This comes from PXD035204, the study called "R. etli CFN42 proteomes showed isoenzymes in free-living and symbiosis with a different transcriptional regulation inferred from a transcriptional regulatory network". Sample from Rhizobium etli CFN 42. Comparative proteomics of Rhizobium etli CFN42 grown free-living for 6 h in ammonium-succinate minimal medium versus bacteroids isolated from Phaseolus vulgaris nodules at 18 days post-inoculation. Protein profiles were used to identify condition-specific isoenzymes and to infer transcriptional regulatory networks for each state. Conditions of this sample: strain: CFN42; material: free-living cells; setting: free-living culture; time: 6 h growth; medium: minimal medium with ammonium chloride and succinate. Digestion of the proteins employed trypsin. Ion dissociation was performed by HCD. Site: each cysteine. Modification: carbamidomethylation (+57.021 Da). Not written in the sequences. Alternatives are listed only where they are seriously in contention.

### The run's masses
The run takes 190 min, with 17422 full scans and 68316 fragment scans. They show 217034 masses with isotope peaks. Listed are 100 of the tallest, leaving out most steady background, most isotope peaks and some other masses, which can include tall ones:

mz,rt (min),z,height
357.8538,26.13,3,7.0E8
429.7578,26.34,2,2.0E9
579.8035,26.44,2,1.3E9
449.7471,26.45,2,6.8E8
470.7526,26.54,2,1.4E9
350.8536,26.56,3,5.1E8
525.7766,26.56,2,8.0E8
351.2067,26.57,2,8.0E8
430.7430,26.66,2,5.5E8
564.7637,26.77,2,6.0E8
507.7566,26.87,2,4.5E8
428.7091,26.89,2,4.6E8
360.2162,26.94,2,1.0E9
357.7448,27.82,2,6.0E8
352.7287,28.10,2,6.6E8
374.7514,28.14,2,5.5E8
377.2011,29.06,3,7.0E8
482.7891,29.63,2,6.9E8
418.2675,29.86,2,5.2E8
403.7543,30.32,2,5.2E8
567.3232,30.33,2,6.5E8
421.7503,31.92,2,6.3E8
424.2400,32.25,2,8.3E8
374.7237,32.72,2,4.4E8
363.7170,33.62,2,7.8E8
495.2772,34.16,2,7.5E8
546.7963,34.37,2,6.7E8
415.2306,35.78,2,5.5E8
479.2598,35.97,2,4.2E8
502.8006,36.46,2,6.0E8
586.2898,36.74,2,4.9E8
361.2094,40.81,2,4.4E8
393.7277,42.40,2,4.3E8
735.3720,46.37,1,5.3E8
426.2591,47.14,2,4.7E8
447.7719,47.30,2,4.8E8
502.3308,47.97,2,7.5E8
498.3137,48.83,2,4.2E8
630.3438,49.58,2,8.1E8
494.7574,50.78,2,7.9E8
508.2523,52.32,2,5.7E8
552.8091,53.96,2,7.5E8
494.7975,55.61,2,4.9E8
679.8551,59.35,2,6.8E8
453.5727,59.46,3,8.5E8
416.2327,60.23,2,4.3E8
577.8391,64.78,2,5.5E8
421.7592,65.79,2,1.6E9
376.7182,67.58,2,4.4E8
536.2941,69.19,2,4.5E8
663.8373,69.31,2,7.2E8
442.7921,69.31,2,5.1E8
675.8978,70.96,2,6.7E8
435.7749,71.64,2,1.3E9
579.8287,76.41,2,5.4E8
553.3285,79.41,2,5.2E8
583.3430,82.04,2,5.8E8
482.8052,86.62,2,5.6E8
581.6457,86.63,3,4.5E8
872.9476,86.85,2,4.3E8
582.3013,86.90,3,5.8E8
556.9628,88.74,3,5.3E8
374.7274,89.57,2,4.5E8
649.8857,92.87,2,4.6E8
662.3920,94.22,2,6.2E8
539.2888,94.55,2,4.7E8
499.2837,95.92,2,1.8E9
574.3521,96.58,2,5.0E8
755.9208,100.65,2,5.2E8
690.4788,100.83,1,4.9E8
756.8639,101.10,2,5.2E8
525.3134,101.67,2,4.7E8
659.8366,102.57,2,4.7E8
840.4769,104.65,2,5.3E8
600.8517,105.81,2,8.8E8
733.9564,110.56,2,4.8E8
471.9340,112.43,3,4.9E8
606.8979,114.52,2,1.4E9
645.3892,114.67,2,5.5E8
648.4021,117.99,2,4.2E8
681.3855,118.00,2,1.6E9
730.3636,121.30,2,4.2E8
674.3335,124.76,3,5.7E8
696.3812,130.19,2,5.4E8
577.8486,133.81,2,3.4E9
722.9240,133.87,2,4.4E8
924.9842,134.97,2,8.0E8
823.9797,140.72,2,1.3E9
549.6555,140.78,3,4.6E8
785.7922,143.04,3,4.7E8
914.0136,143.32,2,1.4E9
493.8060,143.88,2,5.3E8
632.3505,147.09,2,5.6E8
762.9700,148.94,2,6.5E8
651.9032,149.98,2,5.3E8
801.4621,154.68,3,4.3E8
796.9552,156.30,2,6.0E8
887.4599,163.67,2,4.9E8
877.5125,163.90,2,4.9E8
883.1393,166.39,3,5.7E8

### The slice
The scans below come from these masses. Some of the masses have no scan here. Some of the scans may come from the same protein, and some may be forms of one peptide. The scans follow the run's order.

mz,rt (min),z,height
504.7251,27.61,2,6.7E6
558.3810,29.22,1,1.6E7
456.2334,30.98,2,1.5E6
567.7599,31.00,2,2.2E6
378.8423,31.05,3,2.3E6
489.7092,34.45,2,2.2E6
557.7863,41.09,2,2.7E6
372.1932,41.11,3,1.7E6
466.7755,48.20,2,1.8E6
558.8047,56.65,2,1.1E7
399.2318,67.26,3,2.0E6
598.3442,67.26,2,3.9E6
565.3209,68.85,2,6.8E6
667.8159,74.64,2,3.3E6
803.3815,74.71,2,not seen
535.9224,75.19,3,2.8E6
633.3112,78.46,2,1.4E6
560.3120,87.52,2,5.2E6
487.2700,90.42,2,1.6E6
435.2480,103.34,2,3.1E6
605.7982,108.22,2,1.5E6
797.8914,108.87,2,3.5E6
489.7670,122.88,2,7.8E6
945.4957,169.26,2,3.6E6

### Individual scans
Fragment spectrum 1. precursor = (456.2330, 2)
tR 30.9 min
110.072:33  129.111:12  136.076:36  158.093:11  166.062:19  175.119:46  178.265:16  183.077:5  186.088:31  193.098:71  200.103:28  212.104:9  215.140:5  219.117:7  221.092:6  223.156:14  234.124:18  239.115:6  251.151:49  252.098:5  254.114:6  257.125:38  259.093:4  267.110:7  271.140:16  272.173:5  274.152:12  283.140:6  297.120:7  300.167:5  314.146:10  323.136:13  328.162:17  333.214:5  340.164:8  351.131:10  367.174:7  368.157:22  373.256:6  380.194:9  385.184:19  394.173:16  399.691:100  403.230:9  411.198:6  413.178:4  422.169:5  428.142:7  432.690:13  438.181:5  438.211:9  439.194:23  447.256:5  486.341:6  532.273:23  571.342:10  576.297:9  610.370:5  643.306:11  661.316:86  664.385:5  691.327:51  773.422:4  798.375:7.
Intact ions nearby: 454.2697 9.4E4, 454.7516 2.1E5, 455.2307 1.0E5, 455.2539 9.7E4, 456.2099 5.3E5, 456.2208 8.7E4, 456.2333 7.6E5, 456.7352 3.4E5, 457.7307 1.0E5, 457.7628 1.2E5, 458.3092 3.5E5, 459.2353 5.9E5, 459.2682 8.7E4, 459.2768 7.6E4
Matched peaks: 175.12 -> y1 +R | 403.23 -> y3 +ID | 532.27 -> y4 +E | 661.32 -> y5 +E | 798.38 -> y6 +H | 399.69 -> y6^2 | 251.15 -> b2 +LH | 380.19 -> b3 +E | 158.09 -> y1-17 | 643.31 -> y5-18 | 223.16 -> a2 | 110.07 -> imm H
Possible sequences:
* LHEEIDR - 0.99

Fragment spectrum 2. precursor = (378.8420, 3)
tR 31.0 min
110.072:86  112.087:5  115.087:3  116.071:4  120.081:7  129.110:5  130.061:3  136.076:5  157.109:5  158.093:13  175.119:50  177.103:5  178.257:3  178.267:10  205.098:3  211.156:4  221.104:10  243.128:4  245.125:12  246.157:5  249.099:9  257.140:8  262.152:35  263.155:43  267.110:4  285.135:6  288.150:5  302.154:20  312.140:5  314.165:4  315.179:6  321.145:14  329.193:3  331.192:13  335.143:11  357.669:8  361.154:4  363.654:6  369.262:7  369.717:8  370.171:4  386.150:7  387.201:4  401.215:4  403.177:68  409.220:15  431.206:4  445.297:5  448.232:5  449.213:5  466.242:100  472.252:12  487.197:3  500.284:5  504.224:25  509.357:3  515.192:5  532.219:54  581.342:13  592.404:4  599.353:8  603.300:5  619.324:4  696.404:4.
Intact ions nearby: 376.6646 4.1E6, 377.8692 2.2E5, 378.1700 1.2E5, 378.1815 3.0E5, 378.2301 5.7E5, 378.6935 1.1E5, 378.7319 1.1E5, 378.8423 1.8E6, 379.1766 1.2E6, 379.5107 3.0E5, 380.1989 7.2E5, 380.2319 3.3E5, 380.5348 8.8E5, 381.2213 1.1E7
Matched peaks: 175.12 -> y1 +R | 262.15 -> y2 +S | 409.22 -> y3 +F | 466.24 -> y4 +G | 603.30 -> y5 +H | 302.15 -> y5^2 | 288.15 -> b2 +RM | 403.18 -> b3 +D | 532.22 -> b4 +E | 335.14 -> b5^2 +H | 363.65 -> b6^2 +G | 157.11 -> y1-18 | 158.09 -> y1-17 | 245.13 -> y2-17 | 448.23 -> y4-18 | 449.21 -> y4-17 | 357.67 -> y6-18^2 | 386.15 -> b3-17 | 515.19 -> b4-17 | 504.22 -> a4 | 177.10 -> int(GF-28) | 205.10 -> int(GF) | 249.10 -> int(EH-18) | 267.11 -> int(EH) | 110.07 -> imm H | 112.09 -> imm R-17 | 120.08 -> imm F
Possible sequences:
* RMDEHGFSR - 0.99

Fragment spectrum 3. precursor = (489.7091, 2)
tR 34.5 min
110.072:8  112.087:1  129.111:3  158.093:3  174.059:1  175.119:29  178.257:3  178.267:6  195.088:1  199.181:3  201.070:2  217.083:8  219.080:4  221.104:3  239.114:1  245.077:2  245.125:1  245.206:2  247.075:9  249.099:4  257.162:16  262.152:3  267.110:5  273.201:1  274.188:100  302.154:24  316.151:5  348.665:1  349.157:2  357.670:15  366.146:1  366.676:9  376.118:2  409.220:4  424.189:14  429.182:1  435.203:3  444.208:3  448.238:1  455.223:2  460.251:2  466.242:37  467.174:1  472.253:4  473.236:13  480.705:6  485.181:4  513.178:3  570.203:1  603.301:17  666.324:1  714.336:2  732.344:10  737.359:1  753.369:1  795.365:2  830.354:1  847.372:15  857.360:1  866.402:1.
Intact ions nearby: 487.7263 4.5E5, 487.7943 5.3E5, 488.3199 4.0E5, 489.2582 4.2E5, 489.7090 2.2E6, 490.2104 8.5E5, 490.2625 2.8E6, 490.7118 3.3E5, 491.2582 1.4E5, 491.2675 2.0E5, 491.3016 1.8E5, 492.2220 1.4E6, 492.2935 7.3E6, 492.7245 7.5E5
Relative to scan 2, this peptide measures about 156.10 Da lighter. Recurring here: that scan's y1, y2, y3, y4, y5 and y5^2. Shifted by that mass: scan 2's b3 to 247.08 (b2 here), b4 to 376.12 (b3 here).
Matched peaks: 175.12 -> y1 +R | 262.15 -> y2 +S | 409.22 -> y3 +F | 466.24 -> y4 +G | 603.30 -> y5 +H | 302.15 -> y5^2 | 732.34 -> y6 +E | 366.68 -> y6^2 | 847.37 -> y7 +D | 424.19 -> y7^2 | 247.08 -> b2 +MD | 376.12 -> b3 +E | 513.18 -> b4 +H | 570.20 -> b5 +G | 158.09 -> y1-17 | 245.13 -> y2-17 | 714.34 -> y6-18 | 357.67 -> y6-18^2 | 219.08 -> a2 | 485.18 -> a4 | 480.71 -> prec-18^2 | 195.09 -> int(HG) | 217.08 -> int(DE-28) | 239.11 -> int(EH-28) | 245.08 -> int(DE) | 249.10 -> int(EH-18) | 267.11 -> int(EH) | 110.07 -> imm H | 112.09 -> imm R-17
Possible sequences:
* MDEHGFSR - 0.99

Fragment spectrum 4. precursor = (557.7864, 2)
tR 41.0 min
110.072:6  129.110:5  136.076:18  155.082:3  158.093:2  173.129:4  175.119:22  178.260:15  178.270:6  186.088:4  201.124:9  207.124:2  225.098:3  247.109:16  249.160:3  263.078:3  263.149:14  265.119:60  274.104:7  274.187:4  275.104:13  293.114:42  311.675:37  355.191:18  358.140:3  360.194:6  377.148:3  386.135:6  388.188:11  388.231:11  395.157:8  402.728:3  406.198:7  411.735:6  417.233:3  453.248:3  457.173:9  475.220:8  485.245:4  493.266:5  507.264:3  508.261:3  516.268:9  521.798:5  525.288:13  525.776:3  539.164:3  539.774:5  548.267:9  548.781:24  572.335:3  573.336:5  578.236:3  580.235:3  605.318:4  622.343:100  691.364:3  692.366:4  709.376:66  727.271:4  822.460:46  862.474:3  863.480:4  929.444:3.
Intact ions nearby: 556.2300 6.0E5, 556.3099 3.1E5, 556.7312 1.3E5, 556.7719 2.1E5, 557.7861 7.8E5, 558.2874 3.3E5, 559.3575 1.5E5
Matched peaks: 175.12 -> y1 +R | 274.19 -> y2 +V | 388.23 -> y3 +N | 525.29 -> y4 +H | 263.15 -> y4^2 | 622.34 -> y5 +P | 311.68 -> y5^2 | 709.38 -> y6 +S | 355.19 -> y6^2 | 822.46 -> y7 +L | 411.74 -> y7^2 | 493.27 -> y8^2 +Y | 293.11 -> b2 +EY | 406.20 -> b3 +L | 158.09 -> y1-17 | 508.26 -> y4-17 | 605.32 -> y5-17 | 691.36 -> y6-18 | 402.73 -> y7-18^2 | 275.10 -> b2-18 | 388.19 -> b3-18 | 475.22 -> b4-18 | 265.12 -> a2 | 548.78 -> prec-18^2 | 173.13 -> int(LS-28) | 201.12 -> int(LS) | 110.07 -> imm H | 136.08 -> imm Y
Possible sequences:
* EYLSPHNVR - 0.99

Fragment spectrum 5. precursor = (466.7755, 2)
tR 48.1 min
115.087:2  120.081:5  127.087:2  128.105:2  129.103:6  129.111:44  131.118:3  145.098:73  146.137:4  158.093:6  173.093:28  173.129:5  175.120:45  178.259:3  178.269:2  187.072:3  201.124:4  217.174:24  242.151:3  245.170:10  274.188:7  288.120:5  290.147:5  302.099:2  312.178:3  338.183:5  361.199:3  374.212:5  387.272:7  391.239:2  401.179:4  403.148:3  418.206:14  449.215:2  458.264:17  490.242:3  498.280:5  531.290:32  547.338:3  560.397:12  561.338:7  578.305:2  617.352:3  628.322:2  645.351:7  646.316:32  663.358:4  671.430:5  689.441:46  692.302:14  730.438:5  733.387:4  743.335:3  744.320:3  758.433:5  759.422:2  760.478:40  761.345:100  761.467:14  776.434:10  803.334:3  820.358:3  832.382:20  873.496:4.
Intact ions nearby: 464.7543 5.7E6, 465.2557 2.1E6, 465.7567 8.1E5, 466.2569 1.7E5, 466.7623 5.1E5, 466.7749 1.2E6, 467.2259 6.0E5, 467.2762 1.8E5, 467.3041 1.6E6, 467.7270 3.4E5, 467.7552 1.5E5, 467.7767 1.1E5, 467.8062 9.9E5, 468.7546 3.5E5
Matched peaks: 175.12 -> y1 +R | 663.36 -> y5 | 498.28 -> b4 | 645.35 -> b5 +F | 758.43 -> b6 +I | 158.09 -> y1-17 | 759.42 -> y6-17 | 628.32 -> b5-17 | 617.35 -> a5 | 730.44 -> a6 | 458.26 -> prec-17^2 | 120.08 -> imm F
Possible sequences:
* RLNNFIR - 0.90

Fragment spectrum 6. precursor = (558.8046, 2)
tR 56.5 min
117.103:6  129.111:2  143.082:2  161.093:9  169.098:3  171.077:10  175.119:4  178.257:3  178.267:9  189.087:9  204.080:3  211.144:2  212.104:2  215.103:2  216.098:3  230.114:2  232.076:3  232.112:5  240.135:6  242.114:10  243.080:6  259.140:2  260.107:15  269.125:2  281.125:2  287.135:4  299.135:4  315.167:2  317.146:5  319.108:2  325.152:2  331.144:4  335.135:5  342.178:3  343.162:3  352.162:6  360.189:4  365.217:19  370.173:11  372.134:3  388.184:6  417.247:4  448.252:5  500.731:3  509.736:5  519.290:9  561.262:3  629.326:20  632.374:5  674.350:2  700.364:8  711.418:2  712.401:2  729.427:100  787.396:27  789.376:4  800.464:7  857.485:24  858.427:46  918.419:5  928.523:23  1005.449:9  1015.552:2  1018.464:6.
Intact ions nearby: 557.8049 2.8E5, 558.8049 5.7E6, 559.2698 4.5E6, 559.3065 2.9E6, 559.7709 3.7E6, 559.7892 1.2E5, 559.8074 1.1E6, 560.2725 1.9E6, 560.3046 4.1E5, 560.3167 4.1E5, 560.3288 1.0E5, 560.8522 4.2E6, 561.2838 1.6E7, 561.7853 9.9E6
Matched peaks: 175.12 -> y1 +R | 448.25 -> y4 +SVS | 519.29 -> y5 +A | 632.37 -> y6 +L | 729.43 -> y7 +P | 365.22 -> y7^2 | 800.46 -> y8 +A | 857.49 -> y9 +G | 928.52 -> y10 +A | 1015.55 -> y11 +S | 189.09 -> b2 +TS | 317.15 -> b4 +AG | 388.18 -> b5 +A | 711.42 -> y7-18 | 712.40 -> y7-17 | 171.08 -> b2-18 | 242.11 -> b3-18 | 299.14 -> b4-18 | 370.17 -> b5-18 | 161.09 -> a2 | 360.19 -> a5 | 169.10 -> int(AP) | 211.14 -> int(PL) | 216.10 -> int(SAG) | 287.14 -> int(SAGA)
Possible sequences:
* TSAGAPLASVSR - 0.99

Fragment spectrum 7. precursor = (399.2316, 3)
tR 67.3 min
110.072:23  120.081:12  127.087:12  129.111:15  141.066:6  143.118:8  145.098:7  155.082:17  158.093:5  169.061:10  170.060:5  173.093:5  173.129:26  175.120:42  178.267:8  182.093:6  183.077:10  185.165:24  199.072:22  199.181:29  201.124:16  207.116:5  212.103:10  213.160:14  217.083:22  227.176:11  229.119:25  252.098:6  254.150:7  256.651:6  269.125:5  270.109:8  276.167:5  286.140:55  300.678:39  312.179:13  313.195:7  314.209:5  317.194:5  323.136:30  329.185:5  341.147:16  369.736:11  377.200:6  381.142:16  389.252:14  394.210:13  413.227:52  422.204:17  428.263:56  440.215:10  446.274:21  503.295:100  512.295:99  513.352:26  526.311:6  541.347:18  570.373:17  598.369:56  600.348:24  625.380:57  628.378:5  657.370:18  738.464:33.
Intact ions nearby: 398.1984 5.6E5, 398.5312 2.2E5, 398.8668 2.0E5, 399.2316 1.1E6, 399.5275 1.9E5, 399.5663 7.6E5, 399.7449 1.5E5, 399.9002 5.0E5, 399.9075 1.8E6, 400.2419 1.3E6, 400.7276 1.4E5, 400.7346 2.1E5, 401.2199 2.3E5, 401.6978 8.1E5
Matched peaks: 175.12 -> y1 +R | 312.18 -> y2 +H | 413.23 -> y3 +T | 207.12 -> y3^2 | 512.30 -> y4 +V | 256.65 -> y4^2 | 625.38 -> y5 +I | 313.20 -> y5^2 | 738.46 -> y6 +L | 369.74 -> y6^2 | 158.09 -> y1-17 | 169.06 -> b2-18 | 341.15 -> b4-18 | 440.22 -> b5-18 | 314.21 -> int(TVL) | 329.19 -> int(GATV) | 110.07 -> imm H
Possible sequences:
* EGATVLIVTHR - 0.99
Probably mixed in: RLSALGPGGLTR, 3+, precursor 399.91. Ions: 276.17 -> y2 | 389.25 -> y3 | 428.26 -> b4 | 446.27 -> y4 | 503.30 -> y5 | 541.35 -> b5 | 598.37 -> b6 | 600.35 -> y6 | 657.37 -> y7

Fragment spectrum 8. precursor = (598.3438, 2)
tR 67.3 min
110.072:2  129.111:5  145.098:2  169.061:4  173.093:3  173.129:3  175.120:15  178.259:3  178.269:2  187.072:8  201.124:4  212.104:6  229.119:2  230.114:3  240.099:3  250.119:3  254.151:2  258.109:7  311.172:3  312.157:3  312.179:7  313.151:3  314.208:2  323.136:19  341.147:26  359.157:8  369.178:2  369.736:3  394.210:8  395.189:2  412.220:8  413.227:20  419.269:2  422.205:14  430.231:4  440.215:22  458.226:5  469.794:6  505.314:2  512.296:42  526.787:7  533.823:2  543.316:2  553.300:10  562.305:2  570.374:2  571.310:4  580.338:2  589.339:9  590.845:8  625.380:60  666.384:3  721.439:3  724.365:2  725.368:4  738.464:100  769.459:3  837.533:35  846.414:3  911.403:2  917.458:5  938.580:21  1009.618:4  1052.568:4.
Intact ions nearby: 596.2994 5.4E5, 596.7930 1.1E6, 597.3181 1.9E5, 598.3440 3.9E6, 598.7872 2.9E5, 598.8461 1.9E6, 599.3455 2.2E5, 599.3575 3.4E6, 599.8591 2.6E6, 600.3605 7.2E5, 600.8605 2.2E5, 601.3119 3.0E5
The same neutral mass as scan 7, in a different charge state and at about the same time. The peaks in common include scan 7's y1, y2, y3, y4, y5, y6 and y6^2.
Matched peaks: 175.12 -> y1 +R | 312.18 -> y2 +H | 413.23 -> y3 +T | 512.30 -> y4 +V | 625.38 -> y5 +I | 738.46 -> y6 +L | 369.74 -> y6^2 | 837.53 -> y7 +V | 419.27 -> y7^2 | 938.58 -> y8 +T | 469.79 -> y8^2 | 1009.62 -> y9 +A | 505.31 -> y9^2 | 533.82 -> y10^2 +G | 187.07 -> b2 +EG | 258.11 -> b3 +A | 359.16 -> b4 +T | 458.23 -> b5 +V | 571.31 -> b6 +L | 721.44 -> y6-17 | 169.06 -> b2-18 | 240.10 -> b3-18 | 341.15 -> b4-18 | 440.22 -> b5-18 | 553.30 -> b6-18 | 666.38 -> b7-18 | 230.11 -> a3 | 430.23 -> a5 | 543.32 -> a6 | 589.34 -> prec-18^2 | 145.10 -> int(AT-28) | 173.09 -> int(AT) | 173.13 -> int(TV-28) | 201.12 -> int(TV) | 314.21 -> int(TVL) | 110.07 -> imm H
Possible sequences:
* EGATVLIVTHR - 0.99

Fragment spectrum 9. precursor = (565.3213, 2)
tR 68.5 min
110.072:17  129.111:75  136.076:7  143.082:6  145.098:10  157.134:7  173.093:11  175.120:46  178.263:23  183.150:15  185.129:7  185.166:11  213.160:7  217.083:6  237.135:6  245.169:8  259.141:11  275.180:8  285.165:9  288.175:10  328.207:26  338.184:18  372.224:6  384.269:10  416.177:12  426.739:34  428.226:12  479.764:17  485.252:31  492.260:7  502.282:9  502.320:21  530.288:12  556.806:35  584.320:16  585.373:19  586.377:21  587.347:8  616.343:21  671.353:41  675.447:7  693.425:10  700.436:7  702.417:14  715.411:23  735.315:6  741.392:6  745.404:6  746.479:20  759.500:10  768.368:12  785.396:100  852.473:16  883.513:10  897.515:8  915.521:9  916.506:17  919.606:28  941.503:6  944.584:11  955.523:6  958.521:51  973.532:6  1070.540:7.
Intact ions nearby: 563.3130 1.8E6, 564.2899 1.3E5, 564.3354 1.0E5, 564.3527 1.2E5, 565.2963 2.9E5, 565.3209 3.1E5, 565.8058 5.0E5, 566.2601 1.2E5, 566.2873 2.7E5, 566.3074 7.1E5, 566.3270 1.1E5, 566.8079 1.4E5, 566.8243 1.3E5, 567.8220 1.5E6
Matched peaks: 175.12 -> y1 +R | 702.42 -> y6 | 916.51 -> y8 +VD | 973.53 -> y9 +G | 428.23 -> b4 | 741.39 -> b7 +IEA | 955.52 -> b9 +IT | 259.14 -> y2-17 | 372.22 -> y3-17 | 556.81 -> prec-17^2
Possible sequences:
* RGVDIEAITR - 0.90
Probably mixed in: FMHVQELAR, 2+, precursor 565.79. Ions: 416.18 -> b3 | 616.34 -> y5 | 715.41 -> y6 | 852.47 -> y7

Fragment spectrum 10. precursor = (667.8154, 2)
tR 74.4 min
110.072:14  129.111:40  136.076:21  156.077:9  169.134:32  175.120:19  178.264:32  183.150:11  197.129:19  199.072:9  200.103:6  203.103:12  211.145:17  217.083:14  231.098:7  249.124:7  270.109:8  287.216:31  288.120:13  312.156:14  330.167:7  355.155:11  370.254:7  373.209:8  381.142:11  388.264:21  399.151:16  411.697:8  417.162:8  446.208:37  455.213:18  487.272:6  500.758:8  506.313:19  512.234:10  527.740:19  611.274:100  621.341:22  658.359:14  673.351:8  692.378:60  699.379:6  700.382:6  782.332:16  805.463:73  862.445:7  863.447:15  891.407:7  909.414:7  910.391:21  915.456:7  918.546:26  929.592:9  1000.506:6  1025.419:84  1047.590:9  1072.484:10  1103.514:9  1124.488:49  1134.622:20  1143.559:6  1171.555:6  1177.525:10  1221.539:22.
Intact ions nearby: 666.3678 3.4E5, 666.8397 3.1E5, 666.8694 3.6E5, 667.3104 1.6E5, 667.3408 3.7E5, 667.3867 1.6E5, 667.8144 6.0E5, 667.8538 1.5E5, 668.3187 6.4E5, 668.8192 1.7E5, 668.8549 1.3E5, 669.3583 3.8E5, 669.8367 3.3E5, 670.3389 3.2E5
Matched peaks: 175.12 -> y1 +R | 782.33 -> y6 | 910.39 -> y7 +Q | 1025.42 -> y8 +D | 1124.49 -> y9 +V | 1221.54 -> y10 +P | 611.27 -> y10^2 | 211.15 -> b2 +IP | 183.15 -> a2 | 312.16 -> int(PVD)
Possible sequences:
* IPVDQDSEFER - 0.99

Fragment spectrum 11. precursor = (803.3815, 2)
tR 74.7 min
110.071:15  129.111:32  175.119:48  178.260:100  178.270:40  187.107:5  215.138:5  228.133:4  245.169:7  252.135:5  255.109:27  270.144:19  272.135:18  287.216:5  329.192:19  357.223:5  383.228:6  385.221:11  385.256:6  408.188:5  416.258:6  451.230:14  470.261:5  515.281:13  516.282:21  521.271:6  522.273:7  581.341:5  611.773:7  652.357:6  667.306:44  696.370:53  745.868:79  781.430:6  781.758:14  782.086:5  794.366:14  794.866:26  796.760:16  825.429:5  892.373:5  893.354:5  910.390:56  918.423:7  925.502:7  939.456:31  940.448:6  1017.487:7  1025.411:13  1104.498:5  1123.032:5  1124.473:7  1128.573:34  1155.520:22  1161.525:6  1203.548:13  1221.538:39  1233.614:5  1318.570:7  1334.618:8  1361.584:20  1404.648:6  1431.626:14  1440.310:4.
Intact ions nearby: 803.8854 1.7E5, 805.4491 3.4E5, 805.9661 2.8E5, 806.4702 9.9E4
Against scan 10, the neutral mass is about 271.13 Da heavier. Recurring here: that scan's y1, y7, y8, y9 and y10.
Matched peaks: 175.12 -> y1 +R | 451.23 -> y3 +FE | 667.31 -> y5 +SE | 910.39 -> y7 +QD | 1025.41 -> y8 +D | 1124.47 -> y9 +V | 1221.54 -> y10 +P | 1334.62 -> y11 +I | 745.87 -> y12^2 +R | 272.14 -> b2 +DR | 385.22 -> b3 +I | 581.34 -> b5 +PV | 696.37 -> b6 +D | 939.46 -> b8 +QD | 1155.52 -> b10 +SE | 1431.63 -> b12 +FE | 892.37 -> y7-18 | 893.35 -> y7-17 | 1203.55 -> y10-18 | 255.11 -> b2-17 | 357.22 -> a3 | 794.37 -> prec-18^2 | 794.87 -> prec-17^2
Possible sequences:
* DRIPVDQDSEFER - 0.99

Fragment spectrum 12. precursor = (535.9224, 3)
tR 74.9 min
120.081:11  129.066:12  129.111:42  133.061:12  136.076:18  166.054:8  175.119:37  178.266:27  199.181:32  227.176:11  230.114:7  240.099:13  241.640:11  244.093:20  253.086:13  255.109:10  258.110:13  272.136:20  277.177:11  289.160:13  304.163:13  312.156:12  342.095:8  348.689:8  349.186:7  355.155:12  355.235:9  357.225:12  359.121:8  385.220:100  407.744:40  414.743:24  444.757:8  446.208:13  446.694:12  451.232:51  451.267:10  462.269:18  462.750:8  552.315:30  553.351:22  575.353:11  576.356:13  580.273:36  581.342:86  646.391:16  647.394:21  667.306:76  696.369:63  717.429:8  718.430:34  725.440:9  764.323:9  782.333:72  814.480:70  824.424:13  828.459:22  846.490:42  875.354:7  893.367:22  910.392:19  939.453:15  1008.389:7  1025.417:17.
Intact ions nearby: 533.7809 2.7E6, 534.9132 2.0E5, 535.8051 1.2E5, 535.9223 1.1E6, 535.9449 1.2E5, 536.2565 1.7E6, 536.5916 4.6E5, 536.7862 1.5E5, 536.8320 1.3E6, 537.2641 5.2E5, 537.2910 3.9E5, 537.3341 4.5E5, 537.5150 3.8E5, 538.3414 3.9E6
Same neutral mass as scan 11, in a different charge state and at about the same time. Recurring here: that scan's b5, b6, b8, y1, y3, y5, y7 and y8.
Matched peaks: 175.12 -> y1 +R | 304.16 -> y2 +E | 451.23 -> y3 +F | 580.27 -> y4 +E | 667.31 -> y5 +S | 782.33 -> y6 +D | 910.39 -> y7 +Q | 1025.42 -> y8 +D | 272.14 -> b2 +DR | 385.22 -> b3 +I | 241.64 -> b4^2 +P | 581.34 -> b5 +V | 696.37 -> b6 +D | 348.69 -> b6^2 | 824.42 -> b7 +Q | 939.45 -> b8 +D | 764.32 -> y6-18 | 893.37 -> y7-17 | 446.69 -> y7-18^2 | 1008.39 -> y8-17 | 255.11 -> b2-17 | 357.23 -> a3 | 553.35 -> a5 | 244.09 -> int(DQ) | 312.16 -> int(PVD) | 359.12 -> int(DQD) | 120.08 -> imm F
Possible sequences:
* DRIPVDQDSEFER - 0.99

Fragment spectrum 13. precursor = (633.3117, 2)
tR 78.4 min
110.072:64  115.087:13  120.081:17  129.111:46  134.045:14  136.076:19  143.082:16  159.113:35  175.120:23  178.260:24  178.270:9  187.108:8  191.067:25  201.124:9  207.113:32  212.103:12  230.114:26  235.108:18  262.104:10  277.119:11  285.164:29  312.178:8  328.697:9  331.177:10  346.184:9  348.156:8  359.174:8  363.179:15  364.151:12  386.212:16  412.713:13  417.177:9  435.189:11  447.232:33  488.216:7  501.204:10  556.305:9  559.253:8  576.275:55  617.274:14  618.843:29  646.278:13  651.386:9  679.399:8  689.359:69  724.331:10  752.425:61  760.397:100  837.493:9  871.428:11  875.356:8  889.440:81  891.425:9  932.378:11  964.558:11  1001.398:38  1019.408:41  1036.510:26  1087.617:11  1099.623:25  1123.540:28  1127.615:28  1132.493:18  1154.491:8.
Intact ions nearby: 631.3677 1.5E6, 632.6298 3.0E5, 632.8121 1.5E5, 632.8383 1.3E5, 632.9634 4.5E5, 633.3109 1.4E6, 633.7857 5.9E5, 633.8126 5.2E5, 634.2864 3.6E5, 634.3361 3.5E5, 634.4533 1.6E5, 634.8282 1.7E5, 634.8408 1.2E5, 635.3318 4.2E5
Matched peaks: 175.12 -> y1 +R | 346.18 -> y3 +NG | 447.23 -> y4 +T | 576.28 -> y5 +E | 689.36 -> y6 +L | 760.40 -> y7 +A | 889.44 -> y8 +E | 1036.51 -> y9 +F | 1123.54 -> y10 +S | 143.08 -> b2 +AA | 230.11 -> b3 +S | 871.43 -> y8-18 | 212.10 -> b3-18 | 359.17 -> b4-18 | 488.22 -> b5-18 | 559.25 -> b6-18 | 115.09 -> a2 | 348.16 -> int(FEA) | 364.15 -> int(SFE) | 435.19 -> int(ASFE) | 120.08 -> imm F
Possible sequences:
* AASFEALETNGR - 0.99

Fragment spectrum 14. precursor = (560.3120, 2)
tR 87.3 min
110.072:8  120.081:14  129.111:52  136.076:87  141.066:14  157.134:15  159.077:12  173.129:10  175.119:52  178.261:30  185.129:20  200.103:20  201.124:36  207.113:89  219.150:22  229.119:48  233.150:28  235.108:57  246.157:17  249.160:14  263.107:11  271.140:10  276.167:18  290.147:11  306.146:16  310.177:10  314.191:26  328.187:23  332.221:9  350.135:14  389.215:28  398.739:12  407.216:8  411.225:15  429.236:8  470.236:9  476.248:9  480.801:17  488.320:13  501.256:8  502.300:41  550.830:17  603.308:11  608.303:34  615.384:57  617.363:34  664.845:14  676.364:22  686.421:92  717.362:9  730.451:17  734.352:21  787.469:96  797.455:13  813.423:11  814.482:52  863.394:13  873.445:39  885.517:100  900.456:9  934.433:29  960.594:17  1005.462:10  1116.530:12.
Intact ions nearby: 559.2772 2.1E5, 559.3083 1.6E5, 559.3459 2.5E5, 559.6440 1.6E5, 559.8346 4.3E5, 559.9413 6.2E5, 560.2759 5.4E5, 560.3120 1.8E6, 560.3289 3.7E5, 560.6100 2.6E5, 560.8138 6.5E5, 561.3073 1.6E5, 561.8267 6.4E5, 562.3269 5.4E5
Matched peaks: 175.12 -> y1 +R | 290.15 -> y2 +D | 389.22 -> y3 +V | 502.30 -> y4 +I | 615.38 -> y5 +L | 686.42 -> y6 +A | 814.48 -> y7 +Q | 885.52 -> y8 +A | 235.11 -> b2 +AY | 306.15 -> b3 +A | 797.46 -> y7-17 | 398.74 -> y7-18^2 | 207.11 -> a2 | 157.13 -> int(AL-28) | 185.13 -> int(AL) | 200.10 -> int(AQ) | 271.14 -> int(AQA) | 328.19 -> int(IVD) | 136.08 -> imm Y
Possible sequences:
* AYAQALIVDR - 0.99

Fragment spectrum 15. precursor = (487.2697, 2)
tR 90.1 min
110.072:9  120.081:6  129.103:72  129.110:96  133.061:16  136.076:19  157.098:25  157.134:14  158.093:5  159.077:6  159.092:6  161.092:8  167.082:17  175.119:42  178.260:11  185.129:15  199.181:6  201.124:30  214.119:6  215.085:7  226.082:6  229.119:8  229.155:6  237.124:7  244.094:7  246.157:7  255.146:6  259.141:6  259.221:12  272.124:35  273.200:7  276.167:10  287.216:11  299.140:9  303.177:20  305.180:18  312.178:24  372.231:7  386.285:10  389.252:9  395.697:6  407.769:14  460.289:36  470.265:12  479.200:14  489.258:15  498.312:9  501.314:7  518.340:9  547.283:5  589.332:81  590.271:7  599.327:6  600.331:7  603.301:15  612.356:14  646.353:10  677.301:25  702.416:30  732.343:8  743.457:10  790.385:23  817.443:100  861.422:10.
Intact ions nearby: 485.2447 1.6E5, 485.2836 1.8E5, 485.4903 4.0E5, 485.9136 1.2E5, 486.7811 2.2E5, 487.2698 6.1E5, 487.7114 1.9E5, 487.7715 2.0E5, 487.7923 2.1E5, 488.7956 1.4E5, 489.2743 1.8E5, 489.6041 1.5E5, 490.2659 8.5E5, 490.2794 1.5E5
Relative to scan 9, the neutral mass is about 156.10 Da lighter. Recurring here: scan 9's y1 and y6. Shifted by that mass: scan 9's b4 to 272.12 (b3 here), y9 to 817.44 (y7 here).
Matched peaks: 175.12 -> y1 +R | 276.17 -> y2 +T | 389.25 -> y3 +I | 460.29 -> y4 +A | 589.33 -> y5 +E | 702.42 -> y6 +I | 817.44 -> y7 +D | 157.10 -> b2 +GV | 272.12 -> b3 +D | 158.09 -> y1-17 | 259.14 -> y2-17 | 129.10 -> a2 | 157.13 -> int(AI-28) | 185.13 -> int(AI) | 201.12 -> int(DI-28) | 229.12 -> int(DI)
Possible sequences:
* GVDIEAITR - 0.99

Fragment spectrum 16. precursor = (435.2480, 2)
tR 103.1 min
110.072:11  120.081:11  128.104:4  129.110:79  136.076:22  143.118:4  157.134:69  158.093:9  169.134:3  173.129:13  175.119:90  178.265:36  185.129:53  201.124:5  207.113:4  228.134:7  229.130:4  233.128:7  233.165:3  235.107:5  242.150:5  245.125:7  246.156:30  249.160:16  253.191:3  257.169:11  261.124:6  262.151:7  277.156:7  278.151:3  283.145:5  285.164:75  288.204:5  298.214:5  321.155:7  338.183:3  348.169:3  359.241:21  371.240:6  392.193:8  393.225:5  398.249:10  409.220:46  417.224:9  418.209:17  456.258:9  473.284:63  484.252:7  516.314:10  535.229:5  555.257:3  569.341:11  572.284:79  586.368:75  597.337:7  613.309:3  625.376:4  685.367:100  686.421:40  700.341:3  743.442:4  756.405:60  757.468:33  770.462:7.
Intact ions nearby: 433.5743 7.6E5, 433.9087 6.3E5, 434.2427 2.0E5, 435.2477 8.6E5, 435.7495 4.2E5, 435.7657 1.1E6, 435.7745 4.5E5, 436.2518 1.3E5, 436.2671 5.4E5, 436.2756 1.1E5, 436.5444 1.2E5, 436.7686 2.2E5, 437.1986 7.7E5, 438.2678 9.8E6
Matched peaks: 175.12 -> y1 +R | 262.15 -> y2 +S | 409.22 -> y3 +F | 572.28 -> y4 +Y | 685.37 -> y5 +L | 756.41 -> y6 +A | 185.13 -> b2 +LA | 298.21 -> b3 +L | 158.09 -> y1-17 | 245.13 -> y2-17 | 392.19 -> y3-17 | 555.26 -> y4-17 | 157.13 -> a2 | 207.11 -> int(FS-28) | 235.11 -> int(FS) | 249.16 -> int(LY-28) | 277.16 -> int(LY) | 120.08 -> imm F | 136.08 -> imm Y
Possible sequences:
* LALYFSR - 0.99

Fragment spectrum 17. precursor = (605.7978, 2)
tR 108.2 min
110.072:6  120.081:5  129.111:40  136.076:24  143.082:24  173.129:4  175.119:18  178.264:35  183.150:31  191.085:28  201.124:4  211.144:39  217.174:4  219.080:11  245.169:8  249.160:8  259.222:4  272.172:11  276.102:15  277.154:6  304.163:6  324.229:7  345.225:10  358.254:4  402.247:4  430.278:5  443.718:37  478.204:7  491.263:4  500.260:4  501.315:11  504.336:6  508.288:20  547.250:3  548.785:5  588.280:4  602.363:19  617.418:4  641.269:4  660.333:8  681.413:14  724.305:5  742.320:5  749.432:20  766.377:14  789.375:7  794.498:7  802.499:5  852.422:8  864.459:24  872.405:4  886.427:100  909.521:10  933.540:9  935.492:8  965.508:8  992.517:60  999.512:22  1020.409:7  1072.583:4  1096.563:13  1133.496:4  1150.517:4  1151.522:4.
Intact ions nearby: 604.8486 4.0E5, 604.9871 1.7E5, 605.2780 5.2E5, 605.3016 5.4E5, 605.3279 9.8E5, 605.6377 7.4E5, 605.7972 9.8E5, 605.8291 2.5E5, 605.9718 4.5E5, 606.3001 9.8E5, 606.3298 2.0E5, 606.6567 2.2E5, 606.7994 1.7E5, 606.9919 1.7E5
Matched peaks: 175.12 -> y1 +R | 430.28 -> y4 +AAL | 501.32 -> y5 +A | 602.36 -> y6 +T | 749.43 -> y7 +F | 864.46 -> y8 +D | 935.49 -> y9 +A | 992.52 -> y10 +G | 219.08 -> b2 +SM | 276.10 -> b3 +G | 191.09 -> a2 | 120.08 -> imm F
Possible sequences:
* SMGADFTAAALR - 0.99

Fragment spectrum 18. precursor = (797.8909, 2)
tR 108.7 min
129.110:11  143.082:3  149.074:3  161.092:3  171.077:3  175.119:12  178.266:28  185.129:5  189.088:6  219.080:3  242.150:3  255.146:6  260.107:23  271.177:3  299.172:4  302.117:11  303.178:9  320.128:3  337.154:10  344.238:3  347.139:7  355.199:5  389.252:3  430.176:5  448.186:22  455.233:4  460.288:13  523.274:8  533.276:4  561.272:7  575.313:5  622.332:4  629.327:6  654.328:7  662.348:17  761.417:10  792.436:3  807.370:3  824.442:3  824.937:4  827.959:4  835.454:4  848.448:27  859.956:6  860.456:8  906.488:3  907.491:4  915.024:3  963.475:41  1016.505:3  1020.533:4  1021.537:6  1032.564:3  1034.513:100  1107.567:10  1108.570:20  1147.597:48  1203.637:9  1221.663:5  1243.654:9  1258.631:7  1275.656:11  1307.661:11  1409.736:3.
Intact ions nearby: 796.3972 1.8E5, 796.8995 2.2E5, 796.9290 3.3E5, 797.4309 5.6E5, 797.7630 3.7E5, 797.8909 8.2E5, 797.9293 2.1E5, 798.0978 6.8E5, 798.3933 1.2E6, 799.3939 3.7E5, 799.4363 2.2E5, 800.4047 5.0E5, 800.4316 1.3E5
Matched peaks: 175.12 -> y1 +R | 389.25 -> y3 +TL | 460.29 -> y4 +A | 575.31 -> y5 +D | 662.35 -> y6 +S | 761.42 -> y7 +V | 848.45 -> y8 +S | 963.48 -> y9 +D | 1034.51 -> y10 +A | 1147.60 -> y11 +I | 1275.66 -> y12 +Q | 189.09 -> b2 +TS | 320.13 -> b3 +M | 448.19 -> b4 +Q | 561.27 -> b5 +I | 271.18 -> y2-17 | 1016.51 -> y10-18 | 1258.63 -> y12-17 | 629.33 -> y12-18^2 | 171.08 -> b2-18 | 302.12 -> b3-18 | 430.18 -> b4-18 | 161.09 -> a2 | 533.28 -> a5 | 185.13 -> int(IA) | 219.08 -> int(SM) | 242.15 -> int(QI) | 260.11 -> int(MQ) | 347.14 -> int(SMQ)
Possible sequences:
* TSMQIADSVSDATLR - 0.99

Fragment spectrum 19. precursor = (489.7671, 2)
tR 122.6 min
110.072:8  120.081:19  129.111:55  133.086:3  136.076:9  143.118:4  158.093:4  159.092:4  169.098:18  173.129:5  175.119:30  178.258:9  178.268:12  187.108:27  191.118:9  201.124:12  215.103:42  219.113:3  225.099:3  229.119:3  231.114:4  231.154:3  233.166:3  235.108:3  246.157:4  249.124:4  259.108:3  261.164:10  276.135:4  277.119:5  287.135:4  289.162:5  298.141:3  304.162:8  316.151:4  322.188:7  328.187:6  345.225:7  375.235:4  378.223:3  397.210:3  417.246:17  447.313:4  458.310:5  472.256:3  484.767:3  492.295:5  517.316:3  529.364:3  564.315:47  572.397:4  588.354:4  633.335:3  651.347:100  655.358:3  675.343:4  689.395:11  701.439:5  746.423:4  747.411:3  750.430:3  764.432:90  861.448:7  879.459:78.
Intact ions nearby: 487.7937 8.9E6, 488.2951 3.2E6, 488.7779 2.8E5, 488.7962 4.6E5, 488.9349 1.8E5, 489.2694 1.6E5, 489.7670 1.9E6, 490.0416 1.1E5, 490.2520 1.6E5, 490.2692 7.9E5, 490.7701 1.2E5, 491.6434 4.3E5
Matched peaks: 175.12 -> y1 +R | 304.16 -> y2 +E | 417.25 -> y3 +I | 564.32 -> y4 +F | 651.35 -> y5 +S | 764.43 -> y6 +L | 879.46 -> y7 +D | 215.10 -> b2 +VD | 328.19 -> b3 +L | 158.09 -> y1-17 | 287.14 -> y2-17 | 633.34 -> y5-18 | 746.42 -> y6-18 | 747.41 -> y6-17 | 861.45 -> y7-18 | 397.21 -> b4-18 | 187.11 -> a2 | 173.13 -> int(LS-28) | 201.12 -> int(LS) | 229.12 -> int(DL) | 235.11 -> int(SF) | 298.14 -> int(DLS-18) | 316.15 -> int(DLS) | 120.08 -> imm F
Possible sequences:
* VDLSFIER - 0.99

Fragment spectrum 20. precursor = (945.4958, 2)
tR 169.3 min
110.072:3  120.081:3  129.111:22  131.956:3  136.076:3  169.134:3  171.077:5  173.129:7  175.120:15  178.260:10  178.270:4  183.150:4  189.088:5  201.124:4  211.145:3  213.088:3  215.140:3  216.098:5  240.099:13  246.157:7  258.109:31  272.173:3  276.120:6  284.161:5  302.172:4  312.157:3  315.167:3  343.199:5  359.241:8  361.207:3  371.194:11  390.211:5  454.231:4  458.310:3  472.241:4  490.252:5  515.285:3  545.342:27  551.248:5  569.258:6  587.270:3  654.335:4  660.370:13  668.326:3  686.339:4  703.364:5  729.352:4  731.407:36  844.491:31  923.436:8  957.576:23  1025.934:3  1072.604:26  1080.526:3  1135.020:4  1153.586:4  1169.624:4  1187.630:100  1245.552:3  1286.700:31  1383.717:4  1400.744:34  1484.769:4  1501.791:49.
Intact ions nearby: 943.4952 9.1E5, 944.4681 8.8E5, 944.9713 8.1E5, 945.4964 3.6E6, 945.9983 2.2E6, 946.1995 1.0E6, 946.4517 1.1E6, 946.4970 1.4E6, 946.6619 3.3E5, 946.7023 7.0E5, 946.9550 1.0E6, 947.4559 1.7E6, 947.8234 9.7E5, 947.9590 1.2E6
Matched peaks: 175.12 -> y1 +R | 246.16 -> y2 +A | 359.24 -> y3 +L | 458.31 -> y4 +V | 545.34 -> y5 +S | 660.37 -> y6 +D | 731.41 -> y7 +A | 844.49 -> y8 +L | 957.58 -> y9 +L | 1072.60 -> y10 +D | 1187.63 -> y11 +D | 1286.70 -> y12 +V | 1400.74 -> y13 +N | 1501.79 -> y14 +T | 189.09 -> b2 +ST | 276.12 -> b3 +S | 490.25 -> b5 +IT | 703.36 -> b7 +NV | 1169.62 -> y11-18 | 1383.72 -> y13-17 | 1484.77 -> y14-17 | 171.08 -> b2-18 | 258.11 -> b3-18 | 371.19 -> b4-18 | 472.24 -> b5-18 | 587.27 -> b6-17 | 686.34 -> b7-17 | 173.13 -> int(SI-28) | 201.12 -> int(SI) | 215.14 -> int(IT) | 216.10 -> int(TN) | 284.16 -> int(TSI-18) | 302.17 -> int(TSI) | 315.17 -> int(TNV)
Possible sequences:
* STSITNVDDLLADSVLAR - 0.99

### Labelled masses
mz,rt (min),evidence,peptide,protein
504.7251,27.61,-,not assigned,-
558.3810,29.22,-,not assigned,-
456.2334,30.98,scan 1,LHEEIDR,"Ribose ABC transporter, ATP-binding protein (Q8KL16)"
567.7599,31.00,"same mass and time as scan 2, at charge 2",RMDEHGFSR,repBc
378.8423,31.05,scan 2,RMDEHGFSR,repBc
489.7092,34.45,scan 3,MDEHGFSR,repBc
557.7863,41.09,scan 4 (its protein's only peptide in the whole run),EYLSPHNVR,Serine 3-dehydrogenase (Q2K2B6) (rests on one peptide)
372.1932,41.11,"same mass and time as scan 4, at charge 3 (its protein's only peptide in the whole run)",EYLSPHNVR,Serine 3-dehydrogenase (Q2K2B6) (rests on one peptide)
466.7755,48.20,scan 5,RLNNFIR,Hypothetical conserved protein (Q2KBS8)
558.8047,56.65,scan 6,TSAGAPLASVSR,repBc
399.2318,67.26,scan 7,EGATVLIVTHR,"Ribose ABC transporter, ATP-binding protein (Q8KL16)"
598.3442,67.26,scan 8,EGATVLIVTHR,"Ribose ABC transporter, ATP-binding protein (Q8KL16)"
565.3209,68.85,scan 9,RGVDIEAITR,Sugar isomerase protein (Q2K0T3)
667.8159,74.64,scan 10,IPVDQDSEFER,repBc
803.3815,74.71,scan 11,DRIPVDQDSEFER,repBc
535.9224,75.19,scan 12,DRIPVDQDSEFER,repBc
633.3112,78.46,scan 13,AASFEALETNGR,repBc
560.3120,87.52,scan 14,AYAQALIVDR,Sugar isomerase protein (Q2K0T3)
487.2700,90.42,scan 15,GVDIEAITR,Sugar isomerase protein (Q2K0T3)
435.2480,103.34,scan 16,LALYFSR,Hypothetical conserved protein (Q2KBS8)
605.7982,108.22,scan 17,SMGADFTAAALR,Hypothetical conserved protein (Q2KBS8)
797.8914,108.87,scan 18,TSMQIADSVSDATLR,Hypothetical conserved protein (Q2KBS8)
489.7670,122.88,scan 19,VDLSFIER,repBc
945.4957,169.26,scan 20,STSITNVDDLLADSVLAR,Hypothetical conserved protein (Q2KBS8)

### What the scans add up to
- Scans 1, 7 and 8: 2 peptides of Ribose ABC transporter, ATP-binding protein (RHE_PD00088, Q8KL16). These scans cover residues 179-185 and 189-199 of its 517 residues.
- Scans 2, 3, 6, 10, 11, 12, 13 and 19: 7 peptides of Plasmid partitioning protein RepBc (repBc, Q2K1S8). These scans cover residues 43-55, 124-131, 137-145, 210-221 and 244-255 of its 291 residues.
- Scans 5, 16, 17, 18 and 20: 5 peptides of Hypothetical conserved protein (RHE_CH00897, Q2KBS8). These scans cover residues 298-309, 370-387, 484-498, 571-577 and 1013-1019 of its 1110 residues.
- Scans 9, 14 and 15: 3 peptides of Sugar isomerase protein (RHE_PE00292, Q2K0T3). These scans cover residues 36-45 and 349-358 of its 430 residues.